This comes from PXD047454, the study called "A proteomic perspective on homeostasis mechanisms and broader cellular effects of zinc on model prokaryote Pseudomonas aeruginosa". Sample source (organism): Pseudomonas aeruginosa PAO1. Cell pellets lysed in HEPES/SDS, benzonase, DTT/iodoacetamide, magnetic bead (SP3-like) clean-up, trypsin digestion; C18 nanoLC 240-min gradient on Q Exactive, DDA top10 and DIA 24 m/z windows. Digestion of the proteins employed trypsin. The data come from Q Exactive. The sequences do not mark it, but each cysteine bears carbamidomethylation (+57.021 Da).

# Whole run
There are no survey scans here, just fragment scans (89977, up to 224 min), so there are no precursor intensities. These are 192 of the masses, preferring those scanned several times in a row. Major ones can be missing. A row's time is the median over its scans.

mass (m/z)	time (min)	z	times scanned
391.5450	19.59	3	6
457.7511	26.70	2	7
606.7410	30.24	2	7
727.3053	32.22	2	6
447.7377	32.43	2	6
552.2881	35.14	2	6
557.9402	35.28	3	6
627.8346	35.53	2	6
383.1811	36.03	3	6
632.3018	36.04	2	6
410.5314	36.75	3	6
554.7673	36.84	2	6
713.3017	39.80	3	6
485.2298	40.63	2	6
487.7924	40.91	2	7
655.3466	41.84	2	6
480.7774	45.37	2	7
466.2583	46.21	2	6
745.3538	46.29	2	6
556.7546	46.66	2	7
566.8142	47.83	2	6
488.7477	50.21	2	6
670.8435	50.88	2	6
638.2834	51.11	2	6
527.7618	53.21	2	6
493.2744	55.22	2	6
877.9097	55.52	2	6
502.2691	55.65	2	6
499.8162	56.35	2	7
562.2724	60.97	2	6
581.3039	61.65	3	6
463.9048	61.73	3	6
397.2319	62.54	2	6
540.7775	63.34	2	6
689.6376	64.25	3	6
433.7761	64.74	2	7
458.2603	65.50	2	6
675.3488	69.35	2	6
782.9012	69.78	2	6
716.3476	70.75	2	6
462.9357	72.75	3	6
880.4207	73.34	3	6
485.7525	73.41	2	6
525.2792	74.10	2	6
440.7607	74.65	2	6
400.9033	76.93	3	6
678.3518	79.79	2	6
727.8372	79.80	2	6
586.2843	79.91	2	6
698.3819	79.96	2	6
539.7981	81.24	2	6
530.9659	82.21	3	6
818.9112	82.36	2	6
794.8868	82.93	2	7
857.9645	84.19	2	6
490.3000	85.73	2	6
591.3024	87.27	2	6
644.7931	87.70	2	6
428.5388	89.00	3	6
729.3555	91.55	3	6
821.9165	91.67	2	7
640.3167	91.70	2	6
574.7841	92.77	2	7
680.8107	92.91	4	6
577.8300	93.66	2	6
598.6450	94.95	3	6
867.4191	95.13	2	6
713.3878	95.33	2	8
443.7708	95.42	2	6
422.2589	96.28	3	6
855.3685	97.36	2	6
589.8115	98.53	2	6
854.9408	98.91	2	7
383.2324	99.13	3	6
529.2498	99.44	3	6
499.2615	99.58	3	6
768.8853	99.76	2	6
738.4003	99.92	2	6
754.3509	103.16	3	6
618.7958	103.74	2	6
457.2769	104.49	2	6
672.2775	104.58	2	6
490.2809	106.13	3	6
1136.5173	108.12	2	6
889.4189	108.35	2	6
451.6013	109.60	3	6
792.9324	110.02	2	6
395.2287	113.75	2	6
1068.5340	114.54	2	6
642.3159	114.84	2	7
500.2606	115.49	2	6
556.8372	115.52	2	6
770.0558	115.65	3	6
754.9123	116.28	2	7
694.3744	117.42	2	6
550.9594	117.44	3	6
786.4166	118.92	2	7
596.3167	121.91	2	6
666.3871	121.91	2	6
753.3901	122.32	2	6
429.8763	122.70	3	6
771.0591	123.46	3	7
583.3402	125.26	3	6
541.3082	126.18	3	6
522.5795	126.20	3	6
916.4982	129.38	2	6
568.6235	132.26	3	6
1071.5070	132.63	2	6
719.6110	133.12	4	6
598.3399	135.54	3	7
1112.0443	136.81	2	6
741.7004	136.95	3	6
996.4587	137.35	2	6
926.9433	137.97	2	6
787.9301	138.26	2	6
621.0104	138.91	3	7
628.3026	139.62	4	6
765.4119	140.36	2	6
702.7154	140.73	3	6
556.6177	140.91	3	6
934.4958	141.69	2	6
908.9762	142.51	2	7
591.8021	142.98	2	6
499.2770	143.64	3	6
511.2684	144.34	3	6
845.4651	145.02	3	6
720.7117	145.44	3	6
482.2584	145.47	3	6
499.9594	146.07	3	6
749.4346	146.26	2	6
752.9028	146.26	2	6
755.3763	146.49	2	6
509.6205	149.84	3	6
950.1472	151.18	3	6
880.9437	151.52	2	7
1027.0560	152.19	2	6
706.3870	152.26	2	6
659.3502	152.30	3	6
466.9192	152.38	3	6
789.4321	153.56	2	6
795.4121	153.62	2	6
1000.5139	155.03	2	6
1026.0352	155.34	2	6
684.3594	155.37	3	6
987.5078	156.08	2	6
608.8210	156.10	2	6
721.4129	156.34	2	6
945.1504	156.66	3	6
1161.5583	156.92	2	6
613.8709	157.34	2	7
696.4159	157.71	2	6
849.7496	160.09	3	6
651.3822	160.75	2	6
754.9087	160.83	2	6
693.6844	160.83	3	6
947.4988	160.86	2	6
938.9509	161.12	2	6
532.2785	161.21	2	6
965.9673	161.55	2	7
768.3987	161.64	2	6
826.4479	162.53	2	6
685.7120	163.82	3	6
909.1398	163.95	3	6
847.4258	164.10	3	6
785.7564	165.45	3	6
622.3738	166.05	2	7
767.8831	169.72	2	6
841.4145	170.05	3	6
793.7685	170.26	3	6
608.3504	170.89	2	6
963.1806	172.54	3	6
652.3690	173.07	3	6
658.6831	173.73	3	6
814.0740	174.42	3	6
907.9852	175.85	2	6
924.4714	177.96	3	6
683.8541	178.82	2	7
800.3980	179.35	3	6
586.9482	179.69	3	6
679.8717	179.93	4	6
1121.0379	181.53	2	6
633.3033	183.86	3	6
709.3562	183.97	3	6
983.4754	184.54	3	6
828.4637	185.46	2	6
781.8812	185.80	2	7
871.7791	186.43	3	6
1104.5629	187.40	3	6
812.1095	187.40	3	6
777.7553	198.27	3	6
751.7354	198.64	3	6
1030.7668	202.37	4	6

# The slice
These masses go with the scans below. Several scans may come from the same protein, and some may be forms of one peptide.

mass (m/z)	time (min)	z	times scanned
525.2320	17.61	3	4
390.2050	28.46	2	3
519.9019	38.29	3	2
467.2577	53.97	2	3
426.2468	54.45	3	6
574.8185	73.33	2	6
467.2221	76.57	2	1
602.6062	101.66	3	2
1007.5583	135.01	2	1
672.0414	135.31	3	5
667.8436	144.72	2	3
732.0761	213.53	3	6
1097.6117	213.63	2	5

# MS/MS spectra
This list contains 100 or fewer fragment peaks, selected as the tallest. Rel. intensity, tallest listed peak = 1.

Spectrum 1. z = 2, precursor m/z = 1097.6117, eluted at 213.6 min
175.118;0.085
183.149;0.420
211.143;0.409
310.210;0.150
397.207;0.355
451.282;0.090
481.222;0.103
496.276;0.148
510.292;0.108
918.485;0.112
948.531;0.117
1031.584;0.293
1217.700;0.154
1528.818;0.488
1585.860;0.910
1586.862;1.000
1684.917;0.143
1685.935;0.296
Ions assigned: 175.118 is y1 +R; 918.485 is y8; 1031.584 is y9 +L; 1217.700 is y11 +SV; 1528.818 is y14 +PVD; 1585.860 is y15 +G; 1684.917 is y16 +V; 397.207 is b4; 510.292 is b5 +I; 183.149 is internal-IP-CO; 211.143 is internal-IP; 310.210 is internal-PIV; 1586.862 is y15 M+1
Peptide matches:
- ADIPIVGPVDSVLTEMVAIVR	0.90
From: Acetolactate synthase (ilvI, Q9HVA0)

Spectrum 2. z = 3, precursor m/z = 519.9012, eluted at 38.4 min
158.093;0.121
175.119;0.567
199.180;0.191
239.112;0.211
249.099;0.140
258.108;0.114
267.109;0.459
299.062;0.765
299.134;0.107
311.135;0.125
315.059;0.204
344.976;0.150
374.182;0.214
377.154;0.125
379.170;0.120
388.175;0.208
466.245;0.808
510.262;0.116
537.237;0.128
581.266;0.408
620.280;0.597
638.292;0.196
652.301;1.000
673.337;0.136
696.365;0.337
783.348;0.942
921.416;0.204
Ions assigned: 175.119 is y1 +R; 466.245 is y4 +GYA; 581.266 is y5 +D; 652.301 is y6 +A; 783.348 is y7 +M; 267.109 is b2 +HE; 537.237 is b5 +QAA; 638.292 is b6 +T; 388.175 is b7^2 +H; 158.093 is y1-NH3; 249.099 is b2-H2O; 377.154 is b3-H2O; 620.280 is b6-H2O; 311.135 is b6-NH3^2; 379.170 is b7-H2O^2; 239.112 is a2; 258.108 is internal-EQ
Peptide matches:
- HEQAATHMADGYAR	0.99
From: Acetolactate synthase (ilvI, Q9HVA0)

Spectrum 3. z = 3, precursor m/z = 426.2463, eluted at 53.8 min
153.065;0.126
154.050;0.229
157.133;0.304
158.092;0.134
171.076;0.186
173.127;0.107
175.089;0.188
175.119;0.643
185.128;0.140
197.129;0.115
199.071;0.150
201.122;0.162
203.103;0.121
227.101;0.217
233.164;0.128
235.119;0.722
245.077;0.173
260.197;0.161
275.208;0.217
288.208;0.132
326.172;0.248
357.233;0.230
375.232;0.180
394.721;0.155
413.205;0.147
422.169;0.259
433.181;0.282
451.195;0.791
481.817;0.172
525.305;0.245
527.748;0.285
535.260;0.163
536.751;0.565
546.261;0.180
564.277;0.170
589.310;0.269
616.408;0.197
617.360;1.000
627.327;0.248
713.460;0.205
Ions assigned: 275.208 is y2 +KK; 616.408 is y5 +EVI; 713.460 is y6 +P; 357.233 is y6^2; 235.119 is b2 +HP; 451.195 is b4 +SE; 564.277 is b5 +I; 433.181 is b4-H2O; 546.261 is b5-H2O; 326.172 is internal-PEV
Peptide matches:
- HPSEIPEVIKK	0.99
From: Acetolactate synthase (ilvI, Q9HVA0)

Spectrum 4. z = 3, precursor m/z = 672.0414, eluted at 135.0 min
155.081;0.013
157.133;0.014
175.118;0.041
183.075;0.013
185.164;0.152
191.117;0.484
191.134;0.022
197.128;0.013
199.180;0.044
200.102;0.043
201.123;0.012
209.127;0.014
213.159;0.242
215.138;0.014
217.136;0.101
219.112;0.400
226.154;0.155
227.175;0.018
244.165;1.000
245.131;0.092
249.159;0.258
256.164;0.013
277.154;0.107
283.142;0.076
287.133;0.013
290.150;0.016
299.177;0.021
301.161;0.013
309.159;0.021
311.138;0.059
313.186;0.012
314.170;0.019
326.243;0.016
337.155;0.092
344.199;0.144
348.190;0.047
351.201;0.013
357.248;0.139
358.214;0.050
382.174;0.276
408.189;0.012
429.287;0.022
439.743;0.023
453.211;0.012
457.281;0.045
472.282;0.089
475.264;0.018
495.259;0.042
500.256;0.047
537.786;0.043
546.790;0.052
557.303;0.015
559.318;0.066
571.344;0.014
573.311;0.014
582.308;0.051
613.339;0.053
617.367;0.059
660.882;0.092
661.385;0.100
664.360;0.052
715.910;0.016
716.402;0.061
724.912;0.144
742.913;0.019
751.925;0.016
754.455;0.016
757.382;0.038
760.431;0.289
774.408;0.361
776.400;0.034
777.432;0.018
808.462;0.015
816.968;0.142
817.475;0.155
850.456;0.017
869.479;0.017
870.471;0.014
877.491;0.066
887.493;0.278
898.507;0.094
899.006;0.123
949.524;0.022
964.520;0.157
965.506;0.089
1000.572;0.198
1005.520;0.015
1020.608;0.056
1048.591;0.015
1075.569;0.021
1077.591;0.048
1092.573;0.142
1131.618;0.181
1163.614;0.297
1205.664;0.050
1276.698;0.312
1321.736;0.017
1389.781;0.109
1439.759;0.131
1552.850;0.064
Ions assigned: 244.165 is y2 +PK; 357.248 is y3 +I; 571.344 is y5 +VD; 1020.608 is y10; 617.367 is y12^2 +GR; 660.882 is y13^2 +S; 724.912 is y14^2 +Q; 760.431 is y15^2 +A; 816.968 is y16^2 +L; 898.507 is y17^2 +Y; 219.112 is b2 +AF; 382.174 is b3 +Y; 495.259 is b4 +L; 226.154 is y2-H2O; 715.910 is y14-H2O^2; 716.402 is y14-NH3^2; 751.925 is y15-NH3^2; 808.462 is y16-NH3^2; 191.117 is a2; 287.133 is internal-AQS; 301.161 is internal-SGR; 313.186 is internal-LAQ; 314.170 is internal-VVD; 348.190 is internal-YLA; 351.201 is internal-PGPV; 661.385 is y13^2 M+1; 817.475 is y16^2 M+1; 899.006 is y17^2 M+1
Peptide matches:
- AFYLAQSGRPGPVVVDIPK	0.99
From: Acetolactate synthase (ilvI, Q9HVA0)

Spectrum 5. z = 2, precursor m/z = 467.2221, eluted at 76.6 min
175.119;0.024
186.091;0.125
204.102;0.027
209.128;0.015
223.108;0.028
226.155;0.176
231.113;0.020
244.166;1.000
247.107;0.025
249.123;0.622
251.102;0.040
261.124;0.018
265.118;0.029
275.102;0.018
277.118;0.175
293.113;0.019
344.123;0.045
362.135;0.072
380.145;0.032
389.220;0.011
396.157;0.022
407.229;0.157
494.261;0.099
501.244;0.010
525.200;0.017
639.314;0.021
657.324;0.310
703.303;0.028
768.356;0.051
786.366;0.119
Ions assigned: 244.166 is y2 +PK; 407.229 is y3 +Y; 494.261 is y4 +S; 657.324 is y5 +Y; 786.366 is y6 +E; 277.118 is b2 +FE; 226.155 is y2-H2O; 389.220 is y3-H2O; 639.314 is y5-H2O; 768.356 is y6-H2O; 249.123 is a2; 223.108 is internal-YS-CO; 251.102 is internal-YS; 261.124 is internal-YP; 265.118 is internal-EY-CO; 275.102 is internal-EY-H2O; 293.113 is internal-EY; 362.135 is internal-EYS-H2O; 380.145 is internal-EYS
Peptide matches:
- FEYSYPK	0.99
From: Acetolactate synthase (ilvI, Q9HVA0)

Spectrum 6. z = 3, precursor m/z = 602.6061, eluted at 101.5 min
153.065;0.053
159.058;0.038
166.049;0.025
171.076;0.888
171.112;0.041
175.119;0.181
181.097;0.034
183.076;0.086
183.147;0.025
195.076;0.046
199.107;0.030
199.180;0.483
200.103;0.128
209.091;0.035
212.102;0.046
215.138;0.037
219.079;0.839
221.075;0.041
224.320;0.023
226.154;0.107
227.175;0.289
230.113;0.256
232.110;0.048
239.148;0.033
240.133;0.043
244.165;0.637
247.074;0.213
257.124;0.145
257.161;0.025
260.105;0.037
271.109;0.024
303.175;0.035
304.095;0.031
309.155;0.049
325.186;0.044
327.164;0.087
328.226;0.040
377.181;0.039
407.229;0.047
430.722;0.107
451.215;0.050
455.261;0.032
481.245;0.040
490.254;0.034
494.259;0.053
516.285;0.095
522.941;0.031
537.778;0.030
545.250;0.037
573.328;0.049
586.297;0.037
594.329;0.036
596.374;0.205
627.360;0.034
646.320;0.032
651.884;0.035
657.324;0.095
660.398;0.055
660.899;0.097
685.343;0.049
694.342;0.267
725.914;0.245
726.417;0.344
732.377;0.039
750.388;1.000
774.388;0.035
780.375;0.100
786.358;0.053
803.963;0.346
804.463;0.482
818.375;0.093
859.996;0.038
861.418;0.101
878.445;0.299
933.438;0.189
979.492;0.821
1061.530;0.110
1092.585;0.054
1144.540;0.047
Against scan 5, this peptide measures about 872.37 Da heavier. The peaks in common include that scan's y2, y3, y4, y5 and y6.
Ions assigned: 244.165 is y2 +PK; 407.229 is y3 +Y; 494.259 is y4 +S; 657.324 is y5 +Y; 786.358 is y6 +E; 933.438 is y7 +F; 1061.530 is y8 +K; 694.342 is y11^2 +PTQ; 780.375 is y13^2 +GD; 247.074 is b2 +DM; 304.095 is b3 +G; 226.154 is y2-H2O; 586.297 is y9-H2O^2; 685.343 is y11-H2O^2; 219.079 is a2; 309.155 is internal-PTQ-H2O; 327.164 is internal-PTQ; 455.261 is internal-PTQK
Peptide matches:
- DMGDPTQKFEYSYPK	0.99
From: Acetolactate synthase (ilvI, Q9HVA0)
Probably co-isolated: LLTQFSNNIR, 2+, precursor 603.34. Ions: 175.119 is y1; 227.175 is b2; 516.285 is y4; 750.388 is y6; 878.445 is y7; 979.492 is y8

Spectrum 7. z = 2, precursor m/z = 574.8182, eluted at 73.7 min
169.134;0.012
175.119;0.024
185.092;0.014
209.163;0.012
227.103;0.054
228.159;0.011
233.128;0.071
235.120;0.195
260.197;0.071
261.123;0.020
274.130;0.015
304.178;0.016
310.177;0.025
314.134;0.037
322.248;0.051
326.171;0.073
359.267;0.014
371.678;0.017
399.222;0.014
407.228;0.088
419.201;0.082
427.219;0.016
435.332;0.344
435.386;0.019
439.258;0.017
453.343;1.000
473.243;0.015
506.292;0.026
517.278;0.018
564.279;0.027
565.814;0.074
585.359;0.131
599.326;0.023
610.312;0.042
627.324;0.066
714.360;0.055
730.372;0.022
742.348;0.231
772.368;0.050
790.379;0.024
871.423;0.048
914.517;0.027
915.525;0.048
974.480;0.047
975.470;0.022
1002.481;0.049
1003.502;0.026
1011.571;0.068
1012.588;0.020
Against scan 3, this peptide measures about 128.10 Da lighter. Shared peaks include scan 3's b2 and b5. Shifted by that mass: scan 3's y6 to 585.359 (y5 here).
Ions assigned: 260.197 is y2 +IK; 359.267 is y3 +V; 585.359 is y5 +PE; 914.517 is y8 +SEI; 1011.571 is y9 +P; 506.292 is y9^2; 235.120 is b2 +HP; 564.279 is b5 +SEI; 790.379 is b7 +PE; 772.368 is b7-H2O; 871.423 is b8-H2O; 565.814 is p-H2O^2; 314.134 is internal-PSE; 326.171 is internal-PEV; 427.219 is internal-PSEI; 439.258 is internal-IPEV
Peptide matches:
- HPSEIPEVIK	0.99
From: Acetolactate synthase (ilvI, Q9HVA0)

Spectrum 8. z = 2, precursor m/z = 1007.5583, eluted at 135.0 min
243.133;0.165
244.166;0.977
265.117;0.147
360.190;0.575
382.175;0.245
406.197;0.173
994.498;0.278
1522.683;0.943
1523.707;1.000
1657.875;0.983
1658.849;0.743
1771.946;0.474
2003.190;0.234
Ions assigned: 244.166 is y2 +PK; 382.175 is b3 +AFY; 994.498 is b9; 1657.875 is b16
Peptide matches:
- AFYLAQSGRPGPVVVDIPK	0.60
From: Acetolactate synthase (ilvI, Q9HVA0), if the peptide is right

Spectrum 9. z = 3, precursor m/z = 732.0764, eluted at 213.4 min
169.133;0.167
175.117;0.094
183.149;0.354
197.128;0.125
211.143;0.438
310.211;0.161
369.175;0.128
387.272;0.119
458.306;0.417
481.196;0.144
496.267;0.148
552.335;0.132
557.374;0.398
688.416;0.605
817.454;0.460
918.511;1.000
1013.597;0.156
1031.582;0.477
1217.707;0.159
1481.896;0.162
Same neutral mass as scan 1, at another charge and at about the same time. Shared peaks include scan 1's y1, y9 and y11.
Ions assigned: 175.117 is y1 +R; 387.272 is y3 +IV; 458.306 is y4 +A; 557.374 is y5 +V; 688.416 is y6 +M; 817.454 is y7 +E; 918.511 is y8 +T; 1031.582 is y9 +L; 1217.707 is y11 +SV; 1013.597 is y9-H2O; 169.133 is internal-PV-CO; 183.149 is internal-IP-CO; 197.128 is internal-PV; 211.143 is internal-IP; 310.211 is internal-PIV; 369.175 is internal-GPVD
Peptide matches:
- ADIPIVGPVDSVLTEMVAIVR	0.90
From: Acetolactate synthase (ilvI, Q9HVA0)

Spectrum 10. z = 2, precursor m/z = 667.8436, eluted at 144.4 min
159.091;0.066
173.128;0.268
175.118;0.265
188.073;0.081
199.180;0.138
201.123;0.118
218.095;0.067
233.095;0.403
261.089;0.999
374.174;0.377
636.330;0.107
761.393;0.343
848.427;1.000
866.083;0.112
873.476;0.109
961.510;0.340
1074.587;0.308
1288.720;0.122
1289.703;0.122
Ions assigned: 175.118 is y1 +R; 761.393 is y7; 848.427 is y8 +S; 961.510 is y9 +L; 1074.587 is y10 +L; 261.089 is b2 +ME; 374.174 is b3 +L; 233.095 is a2; 173.128 is internal-LS-CO; 201.123 is internal-LS
Peptide matches:
- MELLSGAEMVVR	0.90
From: Acetolactate synthase (ilvI, Q9HVA0)

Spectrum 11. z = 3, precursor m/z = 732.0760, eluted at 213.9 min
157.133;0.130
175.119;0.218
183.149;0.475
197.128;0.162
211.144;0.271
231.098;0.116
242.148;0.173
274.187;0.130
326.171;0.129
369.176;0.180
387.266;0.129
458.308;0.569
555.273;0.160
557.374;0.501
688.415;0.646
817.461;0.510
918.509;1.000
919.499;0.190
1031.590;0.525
Same precursor as scan 9. The peaks in common include that scan's y1, y3, y4, y5, y6, y7, y8 and y9.
Ions assigned: 175.119 is y1 +R; 274.187 is y2 +V; 387.266 is y3 +I; 458.308 is y4 +A; 557.374 is y5 +V; 688.415 is y6 +M; 817.461 is y7 +E; 918.509 is y8 +T; 1031.590 is y9 +L; 183.149 is internal-IP-CO; 197.128 is internal-PV; 211.144 is internal-IP; 231.098 is internal-TE; 326.171 is internal-DIP; 369.176 is internal-GPVD
Peptide matches:
- ADIPIVGPVDSVLTEMVAIVR	0.90
From: Acetolactate synthase (ilvI, Q9HVA0)

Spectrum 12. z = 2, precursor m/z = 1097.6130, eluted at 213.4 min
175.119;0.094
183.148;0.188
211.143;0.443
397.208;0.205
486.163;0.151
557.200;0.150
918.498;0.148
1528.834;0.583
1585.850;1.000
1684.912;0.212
Same precursor as scan 1 and at about the same time. Shared peaks include that scan's b4, y1, y8, y14, y15 and y16.
Ions assigned: 175.119 is y1 +R; 918.498 is y8; 1528.834 is y14; 1585.850 is y15 +G; 1684.912 is y16 +V; 397.208 is b4; 183.148 is internal-IP-CO; 211.143 is internal-IP
Peptide matches:
- ADIPIVGPVDSVLTEMVAIVR	0.90
From: Acetolactate synthase (ilvI, Q9HVA0)

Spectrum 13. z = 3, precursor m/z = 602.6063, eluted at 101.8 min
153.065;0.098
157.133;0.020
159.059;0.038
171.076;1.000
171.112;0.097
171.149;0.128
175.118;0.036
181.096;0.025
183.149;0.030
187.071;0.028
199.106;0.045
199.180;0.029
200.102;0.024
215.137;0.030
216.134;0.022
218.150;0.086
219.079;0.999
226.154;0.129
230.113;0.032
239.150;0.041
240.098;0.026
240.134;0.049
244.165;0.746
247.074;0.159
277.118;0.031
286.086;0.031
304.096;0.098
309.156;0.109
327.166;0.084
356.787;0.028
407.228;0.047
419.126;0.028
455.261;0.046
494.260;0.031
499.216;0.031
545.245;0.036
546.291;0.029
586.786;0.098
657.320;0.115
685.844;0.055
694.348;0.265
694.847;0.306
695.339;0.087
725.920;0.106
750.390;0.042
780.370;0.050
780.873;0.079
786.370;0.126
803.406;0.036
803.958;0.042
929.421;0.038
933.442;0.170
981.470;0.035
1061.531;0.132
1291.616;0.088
Same precursor as scan 6 and at about the same time. Shared peaks include scan 6's y3, y4, y5, y6, y7, y8, y11^2 and y13^2.
Ions assigned: 244.165 is y2 +PK; 407.228 is y3 +Y; 494.260 is y4 +S; 657.320 is y5 +Y; 786.370 is y6 +E; 933.442 is y7 +F; 1061.531 is y8 +K; 694.348 is y11^2 +PTQ; 780.370 is y13^2 +GD; 247.074 is b2 +DM; 304.096 is b3 +G; 419.126 is b4 +D; 226.154 is y2-H2O; 586.786 is y9-NH3^2; 286.086 is b3-H2O; 219.079 is a2; 171.112 is internal-PT-CO; 181.096 is internal-PT-H2O; 199.106 is internal-PT; 230.113 is internal-TQ; 277.118 is internal-FE; 309.156 is internal-PTQ-H2O; 327.166 is internal-PTQ; 455.261 is internal-PTQK; 694.847 is y11^2 M+1; 780.873 is y13^2 M+1
Peptide matches:
- DMGDPTQKFEYSYPK	0.99
From: Acetolactate synthase (ilvI, Q9HVA0)

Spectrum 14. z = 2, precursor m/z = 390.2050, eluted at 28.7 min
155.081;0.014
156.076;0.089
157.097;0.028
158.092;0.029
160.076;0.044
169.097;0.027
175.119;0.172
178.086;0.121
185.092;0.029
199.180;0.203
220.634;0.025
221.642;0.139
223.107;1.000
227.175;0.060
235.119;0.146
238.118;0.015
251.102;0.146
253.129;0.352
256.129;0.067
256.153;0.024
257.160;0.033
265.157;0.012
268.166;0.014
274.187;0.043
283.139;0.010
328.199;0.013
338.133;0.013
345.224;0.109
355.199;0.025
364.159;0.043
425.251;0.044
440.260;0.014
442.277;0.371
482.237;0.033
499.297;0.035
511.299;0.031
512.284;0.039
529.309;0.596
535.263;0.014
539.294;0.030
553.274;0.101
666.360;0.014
Ions assigned: 175.119 is y1 +R; 274.187 is y2 +V; 345.224 is y3 +A; 442.277 is y4 +P; 221.642 is y4^2; 529.309 is y5 +S; 265.157 is y5^2; 251.102 is b2 +SY; 338.133 is b3 +S; 158.092 is y1-NH3; 257.160 is y2-NH3; 328.199 is y3-NH3; 425.251 is y4-NH3; 511.299 is y5-H2O; 512.284 is y5-NH3; 256.153 is y5-H2O^2; 223.107 is a2; 157.097 is internal-SP-CO; 169.097 is internal-PA; 185.092 is internal-SP; 238.118 is internal-SPA-H2O; 256.129 is internal-SPA; 268.166 is internal-PAV; 355.199 is internal-SPAV
Peptide matches:
- SYSPAVR	0.99
From: Acetolactate synthase (ilvI, Q9HVA0)

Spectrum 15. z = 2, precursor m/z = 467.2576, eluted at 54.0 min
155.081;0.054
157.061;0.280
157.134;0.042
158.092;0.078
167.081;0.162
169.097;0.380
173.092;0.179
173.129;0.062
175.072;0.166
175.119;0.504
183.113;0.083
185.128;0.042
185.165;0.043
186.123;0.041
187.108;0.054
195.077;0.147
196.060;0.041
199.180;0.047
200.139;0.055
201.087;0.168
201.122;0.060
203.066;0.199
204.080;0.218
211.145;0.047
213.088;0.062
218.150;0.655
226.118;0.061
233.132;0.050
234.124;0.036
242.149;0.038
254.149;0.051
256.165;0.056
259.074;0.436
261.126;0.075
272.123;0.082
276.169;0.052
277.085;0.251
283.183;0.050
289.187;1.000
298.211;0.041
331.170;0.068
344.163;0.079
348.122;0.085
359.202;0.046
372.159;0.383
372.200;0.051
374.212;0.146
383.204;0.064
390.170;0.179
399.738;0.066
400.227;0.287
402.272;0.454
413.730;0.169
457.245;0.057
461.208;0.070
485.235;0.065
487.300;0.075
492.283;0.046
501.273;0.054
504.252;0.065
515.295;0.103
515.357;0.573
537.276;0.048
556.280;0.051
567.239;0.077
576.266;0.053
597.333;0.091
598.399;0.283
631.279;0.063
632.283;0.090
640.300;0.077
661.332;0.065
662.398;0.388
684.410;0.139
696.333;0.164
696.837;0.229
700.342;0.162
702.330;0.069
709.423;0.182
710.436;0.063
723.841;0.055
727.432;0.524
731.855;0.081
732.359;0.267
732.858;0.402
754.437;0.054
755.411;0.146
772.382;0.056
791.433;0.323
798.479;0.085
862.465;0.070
Ions assigned: 218.150 is y2 +AK; 289.187 is y3 +A; 402.272 is y4 +L; 515.357 is y5 +L; 662.398 is y6 +M[Oxidation]; 791.433 is y7 +E; 862.465 is y8 +A; 272.123 is b3 +AAE; 200.139 is y2-H2O; 201.122 is y2-NH3; 727.432 is y7-CH4SO; 256.165 is internal-LAA; 298.211 is internal-LLA; 348.122 is internal-AEM[Oxidation]; 372.159 is internal-EM[Oxidation]L-H2O; 374.212 is internal-M[Oxidation]LL; 390.170 is internal-EM[Oxidation]L; 461.208 is internal-AEM[Oxidation]L
Peptide matches:
- AAEM[Oxidation]LLAAK	0.99
From: Acetolactate synthase (ilvI, Q9HVA0)

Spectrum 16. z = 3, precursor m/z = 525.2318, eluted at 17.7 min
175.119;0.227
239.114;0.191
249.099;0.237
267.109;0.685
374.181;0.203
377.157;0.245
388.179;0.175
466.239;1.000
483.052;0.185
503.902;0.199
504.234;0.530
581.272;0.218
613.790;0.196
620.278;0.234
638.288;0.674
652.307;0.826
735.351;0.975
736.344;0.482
Against scan 2, this peptide measures about 15.99 Da heavier. Shared peaks include that scan's b2, b6, b7^2, y1, y4, y5 and y6.
Ions assigned: 175.119 is y1 +R; 466.239 is y4 +GYA; 581.272 is y5 +D; 652.307 is y6 +A; 267.109 is b2 +HE; 638.288 is b6; 388.179 is b7^2 +H; 249.099 is b2-H2O; 377.157 is b3-H2O; 620.278 is b6-H2O; 239.114 is a2; 503.902 is p-CH4SO^3
Peptide matches:
- HEQAATHM[Oxidation]ADGYAR	0.99
From: Acetolactate synthase (ilvI, Q9HVA0)

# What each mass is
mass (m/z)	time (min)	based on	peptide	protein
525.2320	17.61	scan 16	HEQAATHM[Oxidation]ADGYAR	ilvI
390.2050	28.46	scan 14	SYSPAVR	ilvI
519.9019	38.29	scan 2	HEQAATHMADGYAR	ilvI
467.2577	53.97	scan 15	AAEM[Oxidation]LLAAK	ilvI
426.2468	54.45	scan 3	HPSEIPEVIKK	ilvI
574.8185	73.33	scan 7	HPSEIPEVIK	ilvI
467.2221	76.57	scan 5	FEYSYPK	ilvI
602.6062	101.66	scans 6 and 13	DMGDPTQKFEYSYPK	ilvI
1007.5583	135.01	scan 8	AFYLAQSGRPGPVVVDIPK (uncertain)	ilvI, if the peptide is right
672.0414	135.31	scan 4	AFYLAQSGRPGPVVVDIPK	ilvI
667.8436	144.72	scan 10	MELLSGAEMVVR	ilvI
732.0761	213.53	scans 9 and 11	ADIPIVGPVDSVLTEMVAIVR	ilvI
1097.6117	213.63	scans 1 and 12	ADIPIVGPVDSVLTEMVAIVR	ilvI

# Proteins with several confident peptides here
- Scans 1, 2, 3, 4, 5, 6, 7, 9, 10, 11, 12, 13, 14, 15 and 16: 10 peptides of Acetolactate synthase (ilvI, Q9HVA0). These scans cover residues 1-12, 50-63, 134-178, 184-190, 199-207 and 316-336 of its 574 residues. Scan 8 may belong here too.